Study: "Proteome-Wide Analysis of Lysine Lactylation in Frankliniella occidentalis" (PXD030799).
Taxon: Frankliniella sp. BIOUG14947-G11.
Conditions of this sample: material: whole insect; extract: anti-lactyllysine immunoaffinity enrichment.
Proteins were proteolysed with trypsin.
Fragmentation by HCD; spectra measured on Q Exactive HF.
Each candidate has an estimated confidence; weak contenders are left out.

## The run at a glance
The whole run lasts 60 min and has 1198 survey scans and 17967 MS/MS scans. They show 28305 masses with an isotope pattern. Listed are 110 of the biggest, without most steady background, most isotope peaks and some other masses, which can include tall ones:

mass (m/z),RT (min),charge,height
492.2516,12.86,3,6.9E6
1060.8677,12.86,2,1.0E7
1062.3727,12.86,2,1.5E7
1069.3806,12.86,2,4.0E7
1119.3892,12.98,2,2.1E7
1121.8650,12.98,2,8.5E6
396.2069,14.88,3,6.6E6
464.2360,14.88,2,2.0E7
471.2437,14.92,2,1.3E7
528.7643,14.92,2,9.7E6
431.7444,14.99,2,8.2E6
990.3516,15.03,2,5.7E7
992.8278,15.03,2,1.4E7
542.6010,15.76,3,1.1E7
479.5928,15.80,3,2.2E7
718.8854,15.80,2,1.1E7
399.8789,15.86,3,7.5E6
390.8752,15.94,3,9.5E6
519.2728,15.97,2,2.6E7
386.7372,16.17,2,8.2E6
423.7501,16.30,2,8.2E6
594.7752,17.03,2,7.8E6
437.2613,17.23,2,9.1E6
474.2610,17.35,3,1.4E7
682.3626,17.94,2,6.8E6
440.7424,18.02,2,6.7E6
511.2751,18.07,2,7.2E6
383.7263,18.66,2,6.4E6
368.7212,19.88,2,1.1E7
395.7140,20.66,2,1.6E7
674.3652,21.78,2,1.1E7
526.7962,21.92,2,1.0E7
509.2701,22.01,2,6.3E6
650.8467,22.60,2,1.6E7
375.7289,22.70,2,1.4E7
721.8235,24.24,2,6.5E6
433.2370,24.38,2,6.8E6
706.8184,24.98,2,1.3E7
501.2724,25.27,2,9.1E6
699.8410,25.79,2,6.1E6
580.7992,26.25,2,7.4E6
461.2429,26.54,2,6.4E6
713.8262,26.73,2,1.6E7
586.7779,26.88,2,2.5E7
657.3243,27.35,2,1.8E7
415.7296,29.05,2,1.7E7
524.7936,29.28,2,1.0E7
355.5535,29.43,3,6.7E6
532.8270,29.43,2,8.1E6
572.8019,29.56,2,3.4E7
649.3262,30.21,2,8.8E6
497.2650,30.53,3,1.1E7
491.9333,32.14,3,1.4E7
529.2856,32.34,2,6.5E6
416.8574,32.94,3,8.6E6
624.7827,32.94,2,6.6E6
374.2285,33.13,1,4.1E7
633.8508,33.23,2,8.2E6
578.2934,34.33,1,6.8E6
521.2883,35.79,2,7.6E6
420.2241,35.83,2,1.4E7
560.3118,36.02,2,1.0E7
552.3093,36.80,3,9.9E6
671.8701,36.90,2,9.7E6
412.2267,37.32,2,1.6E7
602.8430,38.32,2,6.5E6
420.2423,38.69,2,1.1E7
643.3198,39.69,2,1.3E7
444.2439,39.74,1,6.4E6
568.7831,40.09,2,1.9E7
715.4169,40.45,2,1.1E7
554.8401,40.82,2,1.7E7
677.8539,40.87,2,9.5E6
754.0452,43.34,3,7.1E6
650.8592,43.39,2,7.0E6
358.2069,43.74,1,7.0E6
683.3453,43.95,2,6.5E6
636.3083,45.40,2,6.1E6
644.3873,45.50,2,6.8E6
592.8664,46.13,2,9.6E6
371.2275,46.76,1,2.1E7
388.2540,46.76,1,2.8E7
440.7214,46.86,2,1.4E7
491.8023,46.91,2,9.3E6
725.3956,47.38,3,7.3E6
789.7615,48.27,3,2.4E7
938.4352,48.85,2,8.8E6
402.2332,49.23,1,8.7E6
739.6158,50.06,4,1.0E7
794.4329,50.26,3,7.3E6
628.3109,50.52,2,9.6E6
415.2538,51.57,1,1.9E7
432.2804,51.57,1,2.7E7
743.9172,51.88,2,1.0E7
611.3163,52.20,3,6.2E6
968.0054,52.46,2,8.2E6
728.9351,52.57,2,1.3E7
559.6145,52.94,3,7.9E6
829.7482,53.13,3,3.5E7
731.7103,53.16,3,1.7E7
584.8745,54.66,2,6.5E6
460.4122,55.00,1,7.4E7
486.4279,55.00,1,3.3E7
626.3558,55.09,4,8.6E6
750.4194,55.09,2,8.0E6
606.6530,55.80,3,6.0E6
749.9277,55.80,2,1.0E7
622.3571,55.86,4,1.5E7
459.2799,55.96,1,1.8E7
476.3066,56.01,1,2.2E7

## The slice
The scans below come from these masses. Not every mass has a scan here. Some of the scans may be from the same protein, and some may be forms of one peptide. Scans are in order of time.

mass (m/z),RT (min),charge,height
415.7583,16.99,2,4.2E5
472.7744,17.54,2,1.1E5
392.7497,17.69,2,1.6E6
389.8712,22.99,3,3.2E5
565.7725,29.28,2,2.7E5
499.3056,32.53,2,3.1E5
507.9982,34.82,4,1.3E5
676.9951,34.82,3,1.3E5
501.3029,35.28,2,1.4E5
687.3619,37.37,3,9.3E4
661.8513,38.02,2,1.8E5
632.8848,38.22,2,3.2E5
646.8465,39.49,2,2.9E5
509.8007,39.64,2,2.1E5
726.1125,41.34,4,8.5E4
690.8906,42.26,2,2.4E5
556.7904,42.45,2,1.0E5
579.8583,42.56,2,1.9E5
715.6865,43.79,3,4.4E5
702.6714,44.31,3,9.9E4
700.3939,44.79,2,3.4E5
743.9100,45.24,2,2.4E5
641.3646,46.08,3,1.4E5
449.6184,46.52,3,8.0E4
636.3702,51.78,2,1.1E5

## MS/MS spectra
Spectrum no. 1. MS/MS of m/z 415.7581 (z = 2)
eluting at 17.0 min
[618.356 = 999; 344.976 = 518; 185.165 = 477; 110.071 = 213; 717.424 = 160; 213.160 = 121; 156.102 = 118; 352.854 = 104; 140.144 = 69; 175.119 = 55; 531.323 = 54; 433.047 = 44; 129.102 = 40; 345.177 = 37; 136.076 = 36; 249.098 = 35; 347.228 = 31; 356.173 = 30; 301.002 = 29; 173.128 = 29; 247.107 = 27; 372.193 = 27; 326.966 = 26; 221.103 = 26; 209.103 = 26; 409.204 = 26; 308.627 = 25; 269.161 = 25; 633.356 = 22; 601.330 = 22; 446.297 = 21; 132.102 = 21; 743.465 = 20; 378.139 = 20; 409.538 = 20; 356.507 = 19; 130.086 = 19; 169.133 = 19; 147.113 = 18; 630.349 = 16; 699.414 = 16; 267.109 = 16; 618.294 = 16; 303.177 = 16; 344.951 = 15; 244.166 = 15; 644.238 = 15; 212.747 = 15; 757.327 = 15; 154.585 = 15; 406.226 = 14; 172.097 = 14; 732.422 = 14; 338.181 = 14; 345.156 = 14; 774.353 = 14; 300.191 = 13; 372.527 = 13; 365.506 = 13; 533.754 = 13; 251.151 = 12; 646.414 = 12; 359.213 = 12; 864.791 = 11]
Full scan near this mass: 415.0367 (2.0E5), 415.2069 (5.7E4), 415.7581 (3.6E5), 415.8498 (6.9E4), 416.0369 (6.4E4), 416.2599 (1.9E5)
Candidates:
* IVSGK[Lactyl]VR (prob. 0.90)
Protein: cAMP-dependent protein kinase (LOC113217618, A0A6J1TIN2, Frankliniella occidentalis)
Peak assignments: 618.36: y5; 185.17: a2; 717.42: y6; 213.16: b2; 175.12: y1; 531.32: y4; 345.18: SGK[Lactyl] internal; 601.33: y5-NH3; 699.41: y6-H2O; 300.19: b3; 359.21: y6 2+

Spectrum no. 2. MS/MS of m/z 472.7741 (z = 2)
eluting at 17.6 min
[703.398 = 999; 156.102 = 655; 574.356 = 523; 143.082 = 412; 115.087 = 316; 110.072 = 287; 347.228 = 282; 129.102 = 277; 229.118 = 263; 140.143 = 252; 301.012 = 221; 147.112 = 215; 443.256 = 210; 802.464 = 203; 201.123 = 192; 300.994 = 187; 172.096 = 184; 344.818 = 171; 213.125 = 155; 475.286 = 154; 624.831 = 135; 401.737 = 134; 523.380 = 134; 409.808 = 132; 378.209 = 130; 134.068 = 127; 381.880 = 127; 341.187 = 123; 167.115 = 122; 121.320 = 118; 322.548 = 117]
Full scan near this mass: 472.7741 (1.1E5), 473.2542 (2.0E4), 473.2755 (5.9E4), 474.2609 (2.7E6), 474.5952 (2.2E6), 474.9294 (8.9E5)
Candidates:
* AAVEVQK[Lactyl]K (prob. 0.90)
Protein: Uncharacterized protein LOC113217913 (LOC113217913, A0A6J1TKE5, Frankliniella occidentalis)
Peak assignments: 703.40: y5; 574.36: y4; 143.08: b2; 115.09: a2; 347.23: y2; 129.10: y1-H2O; 229.12: VE internal; 147.11: y1; 802.46: y6; 201.12: VE-CO internal; 475.29: y3; 401.74: y6 2+

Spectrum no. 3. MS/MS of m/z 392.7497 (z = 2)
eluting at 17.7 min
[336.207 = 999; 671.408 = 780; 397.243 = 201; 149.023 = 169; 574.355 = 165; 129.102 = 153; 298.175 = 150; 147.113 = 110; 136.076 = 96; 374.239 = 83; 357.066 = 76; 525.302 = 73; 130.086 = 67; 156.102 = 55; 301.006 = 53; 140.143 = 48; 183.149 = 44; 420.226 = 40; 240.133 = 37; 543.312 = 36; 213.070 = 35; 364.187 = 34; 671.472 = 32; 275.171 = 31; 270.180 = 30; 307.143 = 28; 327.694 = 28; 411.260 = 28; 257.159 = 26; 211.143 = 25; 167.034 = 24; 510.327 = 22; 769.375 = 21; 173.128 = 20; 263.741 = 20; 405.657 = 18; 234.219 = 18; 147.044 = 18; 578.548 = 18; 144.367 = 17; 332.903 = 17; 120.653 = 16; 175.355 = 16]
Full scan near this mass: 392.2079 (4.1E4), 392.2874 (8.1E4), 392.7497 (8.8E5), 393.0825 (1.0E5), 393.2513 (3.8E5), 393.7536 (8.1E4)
Candidates:
* IPVK[Lactyl]GAK (prob. 0.75)
* IPK[Lactyl]VGAK (prob. 0.10)
Protein: Uncharacterized protein LOC113216116 (LOC113216116, A0A9C6XCG6, Frankliniella occidentalis), if the peptide is right
Peak assignments, taking the likeliest candidate: 336.21: y6 2+; 671.41: y6; 397.24: PVK[Lactyl] internal; 574.36: y5; 129.10: y1-H2O; 147.11: y1; 525.30: PVK[Lactyl]GA internal; 130.09: y1-NH3; 183.15: a2; 275.17: y3; 327.69: y6-NH3 2+; 257.16: y3-H2O; 211.14: b2; 510.33: b4

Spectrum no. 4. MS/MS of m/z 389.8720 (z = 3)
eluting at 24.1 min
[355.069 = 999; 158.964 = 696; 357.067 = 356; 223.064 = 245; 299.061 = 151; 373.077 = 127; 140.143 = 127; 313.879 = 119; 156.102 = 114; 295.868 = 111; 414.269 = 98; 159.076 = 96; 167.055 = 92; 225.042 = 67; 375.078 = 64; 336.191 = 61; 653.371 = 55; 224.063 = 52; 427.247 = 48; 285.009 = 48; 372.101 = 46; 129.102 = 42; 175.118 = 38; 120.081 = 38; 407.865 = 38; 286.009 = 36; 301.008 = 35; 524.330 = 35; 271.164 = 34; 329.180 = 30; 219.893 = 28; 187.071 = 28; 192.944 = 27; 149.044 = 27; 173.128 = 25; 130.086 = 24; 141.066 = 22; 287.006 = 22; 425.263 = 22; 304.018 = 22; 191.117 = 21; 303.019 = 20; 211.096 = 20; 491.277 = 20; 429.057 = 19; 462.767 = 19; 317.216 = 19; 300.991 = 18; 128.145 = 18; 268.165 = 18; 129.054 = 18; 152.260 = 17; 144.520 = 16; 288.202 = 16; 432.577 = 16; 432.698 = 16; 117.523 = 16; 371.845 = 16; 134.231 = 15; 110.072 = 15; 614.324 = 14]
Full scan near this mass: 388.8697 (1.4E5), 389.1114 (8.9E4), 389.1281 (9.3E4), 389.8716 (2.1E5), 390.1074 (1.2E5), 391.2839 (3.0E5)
Candidates:
* DAGAK[Lactyl]EVHIR (prob. 0.40)
Protein: Amidophosphoribosyltransferase (LOC113205887, A0A6J1SFS0, Frankliniella occidentalis), if the peptide is right
Peak assignments: 159.08: a2; 653.37: y5; 427.25: y6 2+; 175.12: y1; 524.33: y4; 187.07: b2; 425.26: y3; 491.28: y8 2+; 462.77: y7 2+; 288.20: y2; 110.07: H immonium

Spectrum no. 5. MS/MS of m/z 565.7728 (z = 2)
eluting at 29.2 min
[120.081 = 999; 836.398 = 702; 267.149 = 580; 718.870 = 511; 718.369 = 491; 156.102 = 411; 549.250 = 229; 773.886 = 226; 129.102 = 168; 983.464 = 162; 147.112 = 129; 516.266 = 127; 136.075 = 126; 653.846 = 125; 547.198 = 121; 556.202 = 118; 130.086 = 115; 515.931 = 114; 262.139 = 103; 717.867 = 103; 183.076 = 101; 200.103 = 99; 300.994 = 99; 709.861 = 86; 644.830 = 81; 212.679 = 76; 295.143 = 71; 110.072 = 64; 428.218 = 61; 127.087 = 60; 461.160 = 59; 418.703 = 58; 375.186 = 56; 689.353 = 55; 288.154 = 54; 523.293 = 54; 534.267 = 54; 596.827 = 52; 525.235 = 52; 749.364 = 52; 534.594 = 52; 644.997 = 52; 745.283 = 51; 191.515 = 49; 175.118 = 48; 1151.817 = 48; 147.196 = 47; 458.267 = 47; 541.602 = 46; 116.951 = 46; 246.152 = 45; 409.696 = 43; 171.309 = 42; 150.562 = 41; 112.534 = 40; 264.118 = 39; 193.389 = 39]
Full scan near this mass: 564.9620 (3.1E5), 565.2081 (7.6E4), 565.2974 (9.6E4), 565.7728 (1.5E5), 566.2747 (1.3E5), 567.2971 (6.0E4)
Candidates:
* FFSK[Lactyl]SAEDK (prob. 0.90)
Protein: Large ribosomal subunit protein uL15 (LOC113203542, A0A6J1RYQ3, Frankliniella occidentalis)
Peak assignments: 120.08: F immonium; 836.40: y7; 267.15: a2; 549.25: y5; 129.10: y1-H2O; 983.46: y8; 147.11: y1; 130.09: y1-NH3; 262.14: y2; 295.14: b2; 418.70: y7 2+; 375.19: y6 2+; 288.15: SK[Lactyl] internal; 749.36: y6; 409.70: y7-H2O 2+

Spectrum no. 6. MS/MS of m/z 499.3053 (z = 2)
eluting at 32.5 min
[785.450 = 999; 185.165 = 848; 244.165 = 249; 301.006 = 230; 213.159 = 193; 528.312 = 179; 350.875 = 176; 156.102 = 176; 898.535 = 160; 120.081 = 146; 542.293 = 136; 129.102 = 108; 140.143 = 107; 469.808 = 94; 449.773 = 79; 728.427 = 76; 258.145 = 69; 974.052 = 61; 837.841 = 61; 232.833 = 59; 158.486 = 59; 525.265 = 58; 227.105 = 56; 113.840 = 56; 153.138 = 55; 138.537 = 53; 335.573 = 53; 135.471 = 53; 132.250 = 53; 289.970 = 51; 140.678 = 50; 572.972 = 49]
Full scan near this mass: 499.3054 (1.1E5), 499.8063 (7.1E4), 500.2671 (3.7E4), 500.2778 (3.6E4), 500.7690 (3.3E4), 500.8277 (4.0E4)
Candidates:
* VLGK[Lactyl]GNLPK (prob. 0.90)
Protein: Large ribosomal subunit protein uL15 (LOC113203542, A0A6J1RYQ3, Frankliniella occidentalis)
Peak assignments: 785.45: y7; 185.17: a2; 244.17: y2; 213.16: b2; 528.31: y5; 898.54: y8; 129.10: y1-H2O; 449.77: y8 2+; 728.43: y6; 258.15: GK[Lactyl] internal

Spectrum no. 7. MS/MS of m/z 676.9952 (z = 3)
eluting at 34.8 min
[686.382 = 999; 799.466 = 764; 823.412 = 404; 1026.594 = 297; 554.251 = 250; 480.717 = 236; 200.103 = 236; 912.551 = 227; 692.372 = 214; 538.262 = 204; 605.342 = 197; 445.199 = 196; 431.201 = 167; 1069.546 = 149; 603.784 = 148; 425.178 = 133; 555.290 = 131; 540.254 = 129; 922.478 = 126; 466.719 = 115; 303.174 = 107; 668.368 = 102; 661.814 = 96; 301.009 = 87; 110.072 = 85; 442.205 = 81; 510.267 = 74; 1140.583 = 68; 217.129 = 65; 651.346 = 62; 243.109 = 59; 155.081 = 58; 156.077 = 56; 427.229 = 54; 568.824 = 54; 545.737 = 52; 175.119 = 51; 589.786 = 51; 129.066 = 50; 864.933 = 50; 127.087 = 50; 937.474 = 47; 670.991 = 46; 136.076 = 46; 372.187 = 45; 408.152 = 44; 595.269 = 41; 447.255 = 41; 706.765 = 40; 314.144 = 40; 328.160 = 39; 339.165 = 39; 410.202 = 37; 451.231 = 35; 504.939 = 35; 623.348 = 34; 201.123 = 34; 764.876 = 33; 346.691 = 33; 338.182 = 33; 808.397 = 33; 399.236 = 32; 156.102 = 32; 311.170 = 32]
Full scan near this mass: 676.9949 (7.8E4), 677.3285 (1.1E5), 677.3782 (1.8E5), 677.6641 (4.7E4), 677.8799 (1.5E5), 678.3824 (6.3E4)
Candidates:
* DGQK[Lactyl]HNHAFVMSPVAYR (prob. 0.90)
Protein: Uricase (LOC113216932, A0A9C6X6A6, Frankliniella occidentalis)
Peak assignments: 823.41: y7; 554.25: b9 2+; 480.72: b8 2+; 692.37: y6; 605.34: y5; 445.20: b7 2+; 1069.55: y9; 603.78: b10 2+; 922.48: y8; 303.17: y5 2+; 110.07: H immonium; 1140.58: y10; 545.74: b9-NH3 2+; 175.12: y1; 864.93: y14 2+; 670.99: precursor-H2O 3+; 136.08: Y immonium; 595.27: b10-NH3 2+; 764.88: y13 2+; 346.69: y6 2+; 338.18: y2

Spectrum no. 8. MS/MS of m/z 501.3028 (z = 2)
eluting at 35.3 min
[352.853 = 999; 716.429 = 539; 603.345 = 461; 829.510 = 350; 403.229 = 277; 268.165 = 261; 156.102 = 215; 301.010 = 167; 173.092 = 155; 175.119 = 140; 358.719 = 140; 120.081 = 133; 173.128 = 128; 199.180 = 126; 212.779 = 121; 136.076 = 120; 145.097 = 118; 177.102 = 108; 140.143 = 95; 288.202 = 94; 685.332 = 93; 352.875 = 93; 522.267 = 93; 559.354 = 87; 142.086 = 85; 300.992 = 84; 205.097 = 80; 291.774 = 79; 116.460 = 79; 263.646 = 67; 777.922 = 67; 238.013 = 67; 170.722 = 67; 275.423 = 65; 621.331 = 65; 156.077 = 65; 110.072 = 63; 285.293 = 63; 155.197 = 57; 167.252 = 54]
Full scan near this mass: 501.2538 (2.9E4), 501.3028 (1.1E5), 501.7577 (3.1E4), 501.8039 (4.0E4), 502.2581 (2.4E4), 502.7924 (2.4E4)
Candidates:
* ATLLK[Lactyl]VER (prob. 0.90)
Protein: Uncharacterized protein ZK1073.1 (LOC113201734, A0A9C6X9T6, Frankliniella occidentalis)
Peak assignments: 716.43: y5; 603.35: y4; 829.51: y6; 403.23: y3; 268.17: b3-H2O; 173.09: b2; 175.12: y1; 358.72: y5 2+; 145.10: a2

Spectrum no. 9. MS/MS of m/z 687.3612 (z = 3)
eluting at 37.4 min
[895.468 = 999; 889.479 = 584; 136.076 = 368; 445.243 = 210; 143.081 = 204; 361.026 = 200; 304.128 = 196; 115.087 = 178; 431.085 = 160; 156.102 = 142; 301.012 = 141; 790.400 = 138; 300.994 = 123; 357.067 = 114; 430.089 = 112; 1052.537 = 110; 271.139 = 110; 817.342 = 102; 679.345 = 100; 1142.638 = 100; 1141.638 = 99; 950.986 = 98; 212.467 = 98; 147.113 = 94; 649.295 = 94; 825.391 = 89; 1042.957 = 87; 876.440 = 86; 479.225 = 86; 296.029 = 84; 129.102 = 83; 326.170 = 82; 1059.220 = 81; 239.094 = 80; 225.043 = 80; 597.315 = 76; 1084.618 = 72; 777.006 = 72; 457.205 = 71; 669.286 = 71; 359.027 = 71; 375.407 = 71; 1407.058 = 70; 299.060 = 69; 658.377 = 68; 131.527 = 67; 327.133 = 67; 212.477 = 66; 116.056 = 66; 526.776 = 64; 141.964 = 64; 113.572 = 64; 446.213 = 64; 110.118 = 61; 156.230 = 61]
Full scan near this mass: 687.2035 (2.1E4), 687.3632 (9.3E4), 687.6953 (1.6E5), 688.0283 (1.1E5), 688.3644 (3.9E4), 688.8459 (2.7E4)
Candidates:
* AAQPLDAHDGPPTK[Lactyl]EITVK (prob. 0.30)
Protein: Saccharopine dehydrogenase-like oxidoreductase (LOC113213949, A0A6J1T6T5, Frankliniella occidentalis), if the peptide is right
Peak assignments: 895.47: y16 2+; 143.08: b2; 115.09: a2; 790.40: y14 2+; 271.14: b3; 1142.64: y10 isotope; 1141.64: y10; 950.99: y17-NH3 2+; 147.11: y1; 649.30: PLDAHD internal; 129.10: y1-H2O; 326.17: PLD internal; 597.32: y16 3+; 1084.62: y9

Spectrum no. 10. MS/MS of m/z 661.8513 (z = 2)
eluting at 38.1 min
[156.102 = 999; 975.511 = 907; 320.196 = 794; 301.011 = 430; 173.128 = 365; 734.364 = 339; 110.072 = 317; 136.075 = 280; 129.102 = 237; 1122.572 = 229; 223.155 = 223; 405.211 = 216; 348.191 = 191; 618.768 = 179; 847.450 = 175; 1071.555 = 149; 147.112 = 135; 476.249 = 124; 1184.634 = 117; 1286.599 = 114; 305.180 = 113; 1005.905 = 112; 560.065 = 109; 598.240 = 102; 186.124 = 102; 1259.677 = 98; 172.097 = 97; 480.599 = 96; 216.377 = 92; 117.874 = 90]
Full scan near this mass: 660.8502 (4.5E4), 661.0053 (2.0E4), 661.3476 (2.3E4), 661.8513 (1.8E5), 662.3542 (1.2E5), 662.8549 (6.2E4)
Candidates:
* K[Lactyl]FGAISENVTGK (prob. 0.90)
Protein: Amidophosphoribosyltransferase (LOC113205887, A0A6J1SFS0, Frankliniella occidentalis)
Peak assignments: 975.51: y10; 320.20: a2; 173.13: a1; 734.36: y7; 129.10: y1-H2O; 1122.57: y11; 405.21: b3; 348.19: b2; 847.45: y8; 147.11: y1; 476.25: b4; 305.18: y3; 186.12: y2-H2O

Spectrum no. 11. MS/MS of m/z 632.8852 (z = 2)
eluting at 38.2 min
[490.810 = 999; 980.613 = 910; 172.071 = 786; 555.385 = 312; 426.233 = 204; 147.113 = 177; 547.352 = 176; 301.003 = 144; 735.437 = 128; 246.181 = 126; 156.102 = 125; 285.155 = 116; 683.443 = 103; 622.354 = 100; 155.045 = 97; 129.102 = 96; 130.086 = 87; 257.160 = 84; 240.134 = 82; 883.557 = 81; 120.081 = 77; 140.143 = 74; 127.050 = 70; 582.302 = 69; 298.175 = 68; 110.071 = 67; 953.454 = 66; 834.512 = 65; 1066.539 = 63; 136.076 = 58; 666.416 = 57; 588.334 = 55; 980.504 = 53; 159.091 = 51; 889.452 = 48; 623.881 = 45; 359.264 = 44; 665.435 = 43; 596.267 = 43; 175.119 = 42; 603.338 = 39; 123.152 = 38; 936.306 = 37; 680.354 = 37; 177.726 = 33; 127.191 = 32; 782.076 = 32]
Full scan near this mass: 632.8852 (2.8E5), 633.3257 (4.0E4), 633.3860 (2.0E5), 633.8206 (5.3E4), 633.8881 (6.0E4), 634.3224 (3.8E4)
Candidates:
* GNLPK[Lactyl]QPVIVK (prob. 0.90)
Protein: Large ribosomal subunit protein uL15 (LOC113203542, A0A6J1RYQ3, Frankliniella occidentalis)
Peak assignments: 490.81: y8 2+; 980.61: y8; 172.07: b2; 555.39: y5; 426.23: PK[Lactyl]Q internal; 147.11: y1; 547.35: y9 2+; 735.44: PK[Lactyl]QPVI internal; 246.18: y2; 285.16: b3; 683.44: y6; 622.35: PK[Lactyl]QPV internal; 155.05: b2-NH3; 129.10: y1-H2O; 130.09: y1-NH3; 257.16: a3; 883.56: y7; 298.18: PK[Lactyl] internal; 666.42: y6-NH3; 623.88: precursor-H2O 2+; 359.26: y3

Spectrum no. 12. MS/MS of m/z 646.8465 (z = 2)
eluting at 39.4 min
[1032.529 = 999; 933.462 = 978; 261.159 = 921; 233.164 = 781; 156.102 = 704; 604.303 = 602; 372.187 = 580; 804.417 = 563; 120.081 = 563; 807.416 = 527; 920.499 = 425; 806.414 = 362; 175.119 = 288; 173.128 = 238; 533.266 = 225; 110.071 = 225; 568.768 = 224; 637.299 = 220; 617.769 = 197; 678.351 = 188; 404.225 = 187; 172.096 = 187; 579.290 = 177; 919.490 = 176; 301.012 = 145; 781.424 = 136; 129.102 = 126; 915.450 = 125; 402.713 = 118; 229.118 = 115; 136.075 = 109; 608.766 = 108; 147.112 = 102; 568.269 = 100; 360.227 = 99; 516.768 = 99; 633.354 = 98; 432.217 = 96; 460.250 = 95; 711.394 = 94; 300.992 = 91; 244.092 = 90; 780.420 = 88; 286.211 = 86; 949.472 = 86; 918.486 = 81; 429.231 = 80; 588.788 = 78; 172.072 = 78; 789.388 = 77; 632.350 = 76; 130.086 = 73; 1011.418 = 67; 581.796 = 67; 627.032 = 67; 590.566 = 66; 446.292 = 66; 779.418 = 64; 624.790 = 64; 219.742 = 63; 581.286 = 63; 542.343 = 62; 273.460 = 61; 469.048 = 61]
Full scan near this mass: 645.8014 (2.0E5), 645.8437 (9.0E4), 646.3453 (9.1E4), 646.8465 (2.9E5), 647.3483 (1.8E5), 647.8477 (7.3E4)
Candidates:
* FLVEK[Lactyl]AEQTR (prob. 0.90)
Protein: Prohibitin (LOC113205089, A0A6J1S6Q0, Frankliniella occidentalis)
Peak assignments: 1032.53: y8; 933.46: y7; 261.16: b2; 233.16: a2; 604.30: y5; 804.42: y6; 120.08: F immonium; 175.12: y1; 533.27: y4; 404.23: y3; 915.45: y7-H2O; 402.71: y6 2+; 229.12: VE internal; 360.23: b3; 516.77: y8 2+; 429.23: VEK[Lactyl] internal

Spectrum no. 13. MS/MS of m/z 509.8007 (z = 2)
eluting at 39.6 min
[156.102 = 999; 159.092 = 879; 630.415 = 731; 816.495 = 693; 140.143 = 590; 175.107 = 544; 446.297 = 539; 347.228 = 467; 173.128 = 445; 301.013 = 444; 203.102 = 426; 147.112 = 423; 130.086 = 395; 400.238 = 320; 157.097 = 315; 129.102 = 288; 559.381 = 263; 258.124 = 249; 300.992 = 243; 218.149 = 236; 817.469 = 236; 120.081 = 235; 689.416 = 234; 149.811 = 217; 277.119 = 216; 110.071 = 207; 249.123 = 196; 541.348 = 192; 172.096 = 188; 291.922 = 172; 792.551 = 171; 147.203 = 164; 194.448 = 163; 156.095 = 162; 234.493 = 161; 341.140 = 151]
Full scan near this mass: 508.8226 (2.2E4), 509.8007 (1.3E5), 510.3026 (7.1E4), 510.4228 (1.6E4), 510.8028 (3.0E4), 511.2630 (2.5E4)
Candidates:
* TTWAIVK[Lactyl]K (prob. 0.90)
Protein: Globin-1 subunit beta (LOC113205635, A0A6J1S901, Frankliniella occidentalis)
Peak assignments: 159.09: W immonium; 630.42: y5; 816.50: y6; 175.11: a2; 446.30: y3; 347.23: y2; 203.10: b2; 147.11: y1; 130.09: y1-NH3; 400.24: y6-NH3 2+; 129.10: y1-H2O; 559.38: y4; 258.12: WA internal

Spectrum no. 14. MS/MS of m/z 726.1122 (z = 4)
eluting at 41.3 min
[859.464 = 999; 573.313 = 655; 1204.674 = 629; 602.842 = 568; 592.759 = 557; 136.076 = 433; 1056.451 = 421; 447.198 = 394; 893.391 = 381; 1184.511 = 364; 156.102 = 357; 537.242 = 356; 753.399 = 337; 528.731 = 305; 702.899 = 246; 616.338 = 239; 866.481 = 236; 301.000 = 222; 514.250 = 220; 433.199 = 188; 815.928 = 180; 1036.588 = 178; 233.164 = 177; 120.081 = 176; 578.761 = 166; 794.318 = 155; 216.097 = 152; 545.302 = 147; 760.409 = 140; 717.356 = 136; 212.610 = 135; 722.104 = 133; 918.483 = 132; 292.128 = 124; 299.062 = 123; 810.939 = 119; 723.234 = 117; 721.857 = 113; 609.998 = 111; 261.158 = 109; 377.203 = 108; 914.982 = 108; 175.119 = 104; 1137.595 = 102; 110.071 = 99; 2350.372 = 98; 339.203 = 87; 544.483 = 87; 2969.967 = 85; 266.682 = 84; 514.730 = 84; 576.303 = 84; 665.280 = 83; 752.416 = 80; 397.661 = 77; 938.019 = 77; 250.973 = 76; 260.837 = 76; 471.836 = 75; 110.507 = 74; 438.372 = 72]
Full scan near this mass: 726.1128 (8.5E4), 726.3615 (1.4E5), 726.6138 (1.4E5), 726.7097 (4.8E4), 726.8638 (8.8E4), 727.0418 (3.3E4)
Candidates:
* GGFEHHEVYQPTDK[Lactyl]PAGIIHAQLER (prob. 0.90)
Protein: Uricase (LOC113216932, A0A9C6X6A6, Frankliniella occidentalis)
Peak assignments: 859.46: y15 2+; 573.31: y15 3+; 1204.67: y11; 602.84: y11 2+; 592.76: b10 2+; 136.08: Y immonium; 1056.45: b9; 447.20: b8 2+; 893.39: b8; 1184.51: b10; 753.40: y6; 528.73: b9 2+; 702.90: y12 2+; 616.34: y5; 866.48: y7; 514.25: PTDK[Lactyl] internal; 1036.59: y9; 120.08: F immonium; 794.32: b7; 545.30: y4; 760.41: y13 2+; 722.10: precursor-NH3 4+ isotope; 292.13: YQ internal; 810.94: y14 2+; 721.86: precursor-NH3 4+; 377.20: y6 2+; 914.98: y16-NH3 2+; 175.12: y1; 110.07: H immonium; 339.20: PAGI internal; 665.28: b6; 397.66: b7 2+

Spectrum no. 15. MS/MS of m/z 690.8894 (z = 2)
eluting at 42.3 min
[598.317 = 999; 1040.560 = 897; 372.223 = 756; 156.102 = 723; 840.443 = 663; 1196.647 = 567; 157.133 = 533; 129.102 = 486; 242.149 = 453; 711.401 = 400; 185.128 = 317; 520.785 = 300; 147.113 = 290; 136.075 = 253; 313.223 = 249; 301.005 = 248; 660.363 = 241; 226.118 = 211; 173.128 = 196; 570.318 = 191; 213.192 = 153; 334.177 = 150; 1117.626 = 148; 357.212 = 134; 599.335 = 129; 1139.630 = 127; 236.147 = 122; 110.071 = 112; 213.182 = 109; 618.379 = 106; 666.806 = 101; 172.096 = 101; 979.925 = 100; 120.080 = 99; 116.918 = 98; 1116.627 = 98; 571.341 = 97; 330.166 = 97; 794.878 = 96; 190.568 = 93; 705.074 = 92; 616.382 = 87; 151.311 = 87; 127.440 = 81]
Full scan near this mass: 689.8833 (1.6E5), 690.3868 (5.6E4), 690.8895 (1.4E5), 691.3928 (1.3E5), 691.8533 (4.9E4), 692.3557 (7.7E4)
Candidates:
* ALGVK[Lactyl]ELPEPQK (prob. 0.90)
Protein: Uncharacterized protein LOC113217913 (LOC113217913, A0A6J1TKE5, Frankliniella occidentalis)
Peak assignments: 598.32: y5; 1040.56: y8; 372.22: y3; 840.44: y7; 1196.65: y10; 157.13: a2; 129.10: y1-H2O; 242.15: b3; 711.40: y6; 185.13: b2; 520.79: y8 2+; 147.11: y1; 226.12: PQ internal; 570.32: y9 2+; 357.21: GVK[Lactyl] internal; 1139.63: y9; 330.17: K[Lactyl]E internal

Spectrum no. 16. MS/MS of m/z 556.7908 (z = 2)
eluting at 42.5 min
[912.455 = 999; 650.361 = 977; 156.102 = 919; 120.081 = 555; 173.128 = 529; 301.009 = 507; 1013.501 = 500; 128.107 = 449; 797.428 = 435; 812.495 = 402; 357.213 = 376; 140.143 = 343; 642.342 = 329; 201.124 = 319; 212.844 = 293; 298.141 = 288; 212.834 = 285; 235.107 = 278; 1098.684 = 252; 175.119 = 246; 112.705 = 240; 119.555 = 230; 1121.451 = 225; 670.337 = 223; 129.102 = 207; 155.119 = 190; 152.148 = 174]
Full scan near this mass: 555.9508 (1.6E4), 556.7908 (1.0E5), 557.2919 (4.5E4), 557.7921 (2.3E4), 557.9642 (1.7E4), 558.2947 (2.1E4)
Candidates:
* VTDFGFAK[Lactyl]R (prob. 0.90)
Protein: cAMP-dependent protein kinase (LOC113217618, A0A6J1TIN2, Frankliniella occidentalis)
Peak assignments: 912.46: y7; 650.36: y5; 120.08: F immonium; 173.13: a2; 1013.50: y8; 797.43: y6; 201.12: b2; 298.14: b3-H2O; 175.12: y1

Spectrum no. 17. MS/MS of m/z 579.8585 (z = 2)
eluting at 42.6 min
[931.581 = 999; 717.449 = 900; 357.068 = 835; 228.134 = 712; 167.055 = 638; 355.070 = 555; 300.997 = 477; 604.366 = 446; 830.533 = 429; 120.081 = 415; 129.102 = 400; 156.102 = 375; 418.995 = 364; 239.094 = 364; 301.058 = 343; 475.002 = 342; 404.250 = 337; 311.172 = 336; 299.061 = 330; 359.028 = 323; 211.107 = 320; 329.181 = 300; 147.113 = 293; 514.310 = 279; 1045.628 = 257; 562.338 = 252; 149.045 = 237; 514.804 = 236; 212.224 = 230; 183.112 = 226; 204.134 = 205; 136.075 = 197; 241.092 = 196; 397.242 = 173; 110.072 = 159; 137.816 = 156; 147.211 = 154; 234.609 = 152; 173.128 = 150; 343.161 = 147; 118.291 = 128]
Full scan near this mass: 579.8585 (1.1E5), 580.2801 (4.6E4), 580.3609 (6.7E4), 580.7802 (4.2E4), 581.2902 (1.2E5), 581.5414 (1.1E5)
Candidates:
* LNTLLK[Lactyl]TVGK (prob. 0.90)
Protein: Saccharopine dehydrogenase-like oxidoreductase (LOC113213949, A0A6J1T6T5, Frankliniella occidentalis)
Peak assignments: 931.58: y8; 717.45: y6; 228.13: b2; 604.37: y5; 830.53: y7; 129.10: y1-H2O; 404.25: y4; 311.17: b3-H2O; 211.11: b2-NH3; 329.18: b3; 147.11: y1; 514.31: y9-H2O 2+; 1045.63: y9; 514.80: y9-NH3 2+; 204.13: y2

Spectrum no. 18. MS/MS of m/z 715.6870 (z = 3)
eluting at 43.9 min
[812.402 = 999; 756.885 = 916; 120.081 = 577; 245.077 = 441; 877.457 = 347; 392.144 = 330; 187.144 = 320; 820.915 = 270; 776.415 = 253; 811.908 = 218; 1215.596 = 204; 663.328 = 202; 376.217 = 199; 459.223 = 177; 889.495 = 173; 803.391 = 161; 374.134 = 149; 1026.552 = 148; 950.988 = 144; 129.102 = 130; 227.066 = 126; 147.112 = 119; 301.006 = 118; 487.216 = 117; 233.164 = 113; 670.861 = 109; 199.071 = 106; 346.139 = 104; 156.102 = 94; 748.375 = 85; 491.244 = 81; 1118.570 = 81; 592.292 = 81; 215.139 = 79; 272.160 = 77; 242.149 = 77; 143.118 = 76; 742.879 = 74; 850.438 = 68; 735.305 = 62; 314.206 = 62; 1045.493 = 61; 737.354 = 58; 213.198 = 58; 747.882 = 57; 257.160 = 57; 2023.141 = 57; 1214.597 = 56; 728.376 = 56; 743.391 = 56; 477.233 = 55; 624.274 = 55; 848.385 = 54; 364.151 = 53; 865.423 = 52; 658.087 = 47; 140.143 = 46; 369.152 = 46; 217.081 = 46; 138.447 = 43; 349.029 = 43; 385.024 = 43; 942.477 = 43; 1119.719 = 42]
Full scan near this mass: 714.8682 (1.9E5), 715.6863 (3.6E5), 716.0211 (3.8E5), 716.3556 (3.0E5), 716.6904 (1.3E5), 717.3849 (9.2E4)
Candidates:
* EDFLQGDNK[Lactyl]HIIATDTQK (prob. 0.90)
Protein: Uricase (LOC113216932, A0A9C6X6A6, Frankliniella occidentalis)
Peak assignments: 812.40: y14-NH3 2+; 756.89: y13 2+; 120.08: F immonium; 245.08: b2; 877.46: y15 2+; 392.14: b3; 820.92: y14 2+; 776.42: y7; 811.91: y14-H2O 2+; 663.33: y6; 376.22: y3; 889.50: y8; 374.13: b3-H2O; 1026.55: y9; 950.99: y16 2+; 129.10: y1-H2O; 227.07: b2-H2O; 147.11: y1; 487.22: b4-H2O; 670.86: y11 2+; 748.38: y13-NH3 2+; 491.24: y4; 592.29: y5; 242.15: LQ internal; 747.88: y13-H2O 2+; 257.16: y2-H2O; 728.38: y12 2+; 364.15: a3; 217.08: a2; 942.48: y16-NH3 2+

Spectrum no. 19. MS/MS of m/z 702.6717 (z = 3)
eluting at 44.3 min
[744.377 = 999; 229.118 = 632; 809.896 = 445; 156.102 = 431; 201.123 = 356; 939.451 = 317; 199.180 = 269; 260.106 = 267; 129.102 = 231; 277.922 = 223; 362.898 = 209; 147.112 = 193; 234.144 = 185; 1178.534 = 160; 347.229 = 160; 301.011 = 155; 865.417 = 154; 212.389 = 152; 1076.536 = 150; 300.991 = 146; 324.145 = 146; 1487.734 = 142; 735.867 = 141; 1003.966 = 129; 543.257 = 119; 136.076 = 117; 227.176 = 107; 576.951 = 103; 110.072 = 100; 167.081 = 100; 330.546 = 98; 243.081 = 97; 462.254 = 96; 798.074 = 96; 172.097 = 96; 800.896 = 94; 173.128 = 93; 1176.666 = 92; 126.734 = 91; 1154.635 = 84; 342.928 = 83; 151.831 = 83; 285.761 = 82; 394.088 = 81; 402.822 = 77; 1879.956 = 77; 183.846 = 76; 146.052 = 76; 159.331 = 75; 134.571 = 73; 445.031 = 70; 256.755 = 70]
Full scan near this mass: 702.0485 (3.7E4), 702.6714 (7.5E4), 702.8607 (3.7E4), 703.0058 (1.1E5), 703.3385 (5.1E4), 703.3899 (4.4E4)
Candidates:
* VEMQMPNK[Lactyl]HYNSLDLSK (prob. 0.85)
Protein: Uricase (LOC113216932, A0A9C6X6A6, Frankliniella occidentalis)
Peak assignments: 744.38: y12 2+; 229.12: b2; 809.90: y13 2+; 201.12: a2; 939.45: y15 2+; 260.11: MQ internal; 129.10: y1-H2O; 147.11: y1; 234.14: y2; 347.23: y3; 865.42: y14-NH3 2+; 1076.54: y9; 1487.73: y12; 735.87: y12-NH3 2+; 1003.97: y16 2+; 543.26: MPNK[Lactyl] internal; 136.08: Y immonium; 110.07: H immonium; 462.25: y4; 800.90: y13-H2O 2+

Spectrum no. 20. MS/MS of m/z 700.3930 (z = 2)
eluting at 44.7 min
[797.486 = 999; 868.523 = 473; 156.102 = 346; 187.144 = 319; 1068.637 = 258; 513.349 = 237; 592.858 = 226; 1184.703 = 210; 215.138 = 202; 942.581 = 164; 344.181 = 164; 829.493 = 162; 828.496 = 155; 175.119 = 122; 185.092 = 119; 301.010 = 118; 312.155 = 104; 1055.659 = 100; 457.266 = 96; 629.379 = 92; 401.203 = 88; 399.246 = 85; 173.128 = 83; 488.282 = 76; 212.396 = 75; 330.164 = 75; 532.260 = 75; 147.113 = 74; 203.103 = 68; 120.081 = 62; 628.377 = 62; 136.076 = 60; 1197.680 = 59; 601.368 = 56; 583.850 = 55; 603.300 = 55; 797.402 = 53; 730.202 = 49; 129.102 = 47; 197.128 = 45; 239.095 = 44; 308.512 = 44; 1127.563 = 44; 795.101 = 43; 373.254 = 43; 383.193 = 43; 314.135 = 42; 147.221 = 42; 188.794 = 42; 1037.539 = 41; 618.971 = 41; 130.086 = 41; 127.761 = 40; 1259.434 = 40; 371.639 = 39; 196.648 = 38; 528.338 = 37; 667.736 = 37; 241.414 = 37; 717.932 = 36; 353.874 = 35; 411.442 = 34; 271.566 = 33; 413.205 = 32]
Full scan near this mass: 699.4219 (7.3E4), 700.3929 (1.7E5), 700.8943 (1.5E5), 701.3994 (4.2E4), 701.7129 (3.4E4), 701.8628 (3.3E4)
Candidates:
* TTEK[Lactyl]APVIDVVR (prob. 0.90)
Protein: Large ribosomal subunit protein uL15 (LOC113203542, A0A6J1RYQ3, Frankliniella occidentalis)
Peak assignments: 797.49: y7; 868.52: y8; 1068.64: y9; 175.12: y1; 185.09: b2-H2O; 401.20: EK[Lactyl]A internal; 399.25: y7 2+; 488.28: y4; 532.26: b4; 203.10: b2; 1197.68: y10; 601.37: y5; 603.30: b5; 373.25: y3; 383.19: EK[Lactyl]A-H2O internal; 314.14: b3-H2O

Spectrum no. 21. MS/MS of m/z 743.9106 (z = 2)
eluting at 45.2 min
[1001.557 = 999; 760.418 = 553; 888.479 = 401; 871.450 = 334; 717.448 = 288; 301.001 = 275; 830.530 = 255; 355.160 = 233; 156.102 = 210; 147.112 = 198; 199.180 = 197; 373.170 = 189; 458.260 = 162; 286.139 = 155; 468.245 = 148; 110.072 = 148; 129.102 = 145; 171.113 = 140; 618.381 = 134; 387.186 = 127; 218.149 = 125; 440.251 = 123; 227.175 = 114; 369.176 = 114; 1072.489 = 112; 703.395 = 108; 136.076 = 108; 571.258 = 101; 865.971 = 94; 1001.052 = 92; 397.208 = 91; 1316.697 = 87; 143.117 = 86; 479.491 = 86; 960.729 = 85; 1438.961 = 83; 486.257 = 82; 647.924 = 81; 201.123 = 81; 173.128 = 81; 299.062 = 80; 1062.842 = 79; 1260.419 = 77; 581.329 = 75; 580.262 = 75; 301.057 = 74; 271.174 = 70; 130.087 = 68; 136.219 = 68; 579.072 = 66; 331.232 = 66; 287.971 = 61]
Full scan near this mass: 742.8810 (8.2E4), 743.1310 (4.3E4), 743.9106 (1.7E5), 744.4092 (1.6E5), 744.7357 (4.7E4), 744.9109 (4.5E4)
Candidates:
* VADSIIQGGK[Lactyl]DLAK (prob. 0.90)
Protein: Uncharacterized protein LOC113217913 (LOC113217913, A0A6J1TKE5, Frankliniella occidentalis)
Peak assignments: 1001.56: y9; 760.42: y7; 888.48: y8; 871.45: y8-NH3; 355.16: b4-H2O; 147.11: y1; 199.18: II-CO internal; 373.17: b4; 458.26: a5; 286.14: b3; 468.25: b5-H2O; 129.10: y1-H2O; 171.11: b2; 387.19: ADSI internal; 218.15: y2; 227.18: II internal; 703.40: y6; 1316.70: y12; 143.12: a2; 486.26: b5; 201.12: y2-NH3; 581.33: b6-H2O; 130.09: y1-NH3; 331.23: y3

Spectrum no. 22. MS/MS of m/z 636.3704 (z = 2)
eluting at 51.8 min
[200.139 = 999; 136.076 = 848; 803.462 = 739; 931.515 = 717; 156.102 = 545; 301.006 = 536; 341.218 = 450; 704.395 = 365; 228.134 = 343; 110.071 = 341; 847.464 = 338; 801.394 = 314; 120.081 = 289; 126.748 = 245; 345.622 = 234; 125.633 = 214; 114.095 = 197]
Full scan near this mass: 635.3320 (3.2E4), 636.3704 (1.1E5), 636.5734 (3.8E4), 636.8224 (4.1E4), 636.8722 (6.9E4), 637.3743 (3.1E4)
Candidates:
* NLLQVDLTK[Lactyl]R (prob. 0.40)
Protein: cAMP-dependent protein kinase (LOC113217618, A0A6J1TIN2, Frankliniella occidentalis), if the peptide is right
Peak assignments: 200.14: a2; 803.46: y6; 931.52: y7; 341.22: b3; 704.40: y5; 228.13: b2

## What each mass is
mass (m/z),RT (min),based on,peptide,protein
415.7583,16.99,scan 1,IVSGK[Lactyl]VR,cAMP-dependent protein kinase (A0A6J1TIN2)
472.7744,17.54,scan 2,AAVEVQK[Lactyl]K,Uncharacterized protein LOC113217913 (A0A6J1TKE5)
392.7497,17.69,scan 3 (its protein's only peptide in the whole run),IPVK[Lactyl]GAK (uncertain),"Uncharacterized protein LOC113216116 (A0A9C6XCG6), if the peptide is right (rests on one peptide)"
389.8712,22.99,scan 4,DAGAK[Lactyl]EVHIR (only a guess),"Amidophosphoribosyltransferase (A0A6J1SFS0), if the peptide is right"
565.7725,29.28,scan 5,FFSK[Lactyl]SAEDK,Large ribosomal subunit protein uL15 (A0A6J1RYQ3)
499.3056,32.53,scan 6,VLGK[Lactyl]GNLPK,Large ribosomal subunit protein uL15 (A0A6J1RYQ3)
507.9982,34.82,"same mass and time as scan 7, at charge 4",DGQK[Lactyl]HNHAFVMSPVAYR,Uricase (A0A9C6X6A6)
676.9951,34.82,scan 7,DGQK[Lactyl]HNHAFVMSPVAYR,Uricase (A0A9C6X6A6)
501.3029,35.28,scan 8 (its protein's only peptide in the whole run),ATLLK[Lactyl]VER,Uncharacterized protein ZK1073.1 (A0A9C6X9T6) (rests on one peptide)
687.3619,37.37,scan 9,AAQPLDAHDGPPTK[Lactyl]EITVK (only a guess),"Saccharopine dehydrogenase-like oxidoreductase (A0A6J1T6T5), if the peptide is right"
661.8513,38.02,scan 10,K[Lactyl]FGAISENVTGK,Amidophosphoribosyltransferase (A0A6J1SFS0)
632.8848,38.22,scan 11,GNLPK[Lactyl]QPVIVK,Large ribosomal subunit protein uL15 (A0A6J1RYQ3)
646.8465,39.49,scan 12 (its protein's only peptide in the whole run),FLVEK[Lactyl]AEQTR,Prohibitin (A0A6J1S6Q0) (rests on one peptide)
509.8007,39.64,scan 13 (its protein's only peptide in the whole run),TTWAIVK[Lactyl]K,Globin-1 subunit beta (A0A6J1S901) (rests on one peptide)
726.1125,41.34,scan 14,GGFEHHEVYQPTDK[Lactyl]PAGIIHAQLER,Uricase (A0A9C6X6A6)
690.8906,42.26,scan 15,ALGVK[Lactyl]ELPEPQK,Uncharacterized protein LOC113217913 (A0A6J1TKE5)
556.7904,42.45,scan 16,VTDFGFAK[Lactyl]R,cAMP-dependent protein kinase (A0A6J1TIN2)
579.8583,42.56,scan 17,LNTLLK[Lactyl]TVGK,Saccharopine dehydrogenase-like oxidoreductase (A0A6J1T6T5)
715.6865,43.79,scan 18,EDFLQGDNK[Lactyl]HIIATDTQK,Uricase (A0A9C6X6A6)
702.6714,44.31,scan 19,VEMQMPNK[Lactyl]HYNSLDLSK,Uricase (A0A9C6X6A6)
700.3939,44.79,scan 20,TTEK[Lactyl]APVIDVVR,Large ribosomal subunit protein uL15 (A0A6J1RYQ3)
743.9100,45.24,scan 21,VADSIIQGGK[Lactyl]DLAK,Uncharacterized protein LOC113217913 (A0A6J1TKE5)
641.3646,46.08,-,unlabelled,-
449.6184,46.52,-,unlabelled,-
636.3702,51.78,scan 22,NLLQVDLTK[Lactyl]R (only a guess),"cAMP-dependent protein kinase (A0A6J1TIN2), if the peptide is right"

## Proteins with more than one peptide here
- Scans 1 and 16: 2 peptides of cAMP-dependent protein kinase (LOC113217618, A0A6J1TIN2, Frankliniella occidentalis). These scans cover residues 184-192 and 252-258 of its 352 residues. Scan 22 may belong here too.
- Scans 2, 15 and 21: 3 peptides of Uncharacterized protein LOC113217913 (LOC113217913, A0A6J1TKE5, Frankliniella occidentalis). These scans cover residues 50-75 and 165-172 of its 184 residues.
- Scans 5, 6, 11 and 20: 4 peptides of Large ribosomal subunit protein uL15 (LOC113203542, A0A6J1RYQ3, Frankliniella occidentalis). These scans cover residues 93-104, 110-124 and 127-135 of its 147 residues.
- Scans 7, 14, 18 and 19: 4 peptides of Uricase (LOC113216932, A0A9C6X6A6, Frankliniella occidentalis). These scans cover residues 90-107, 158-174, 290-306 and 313-337 of its 356 residues.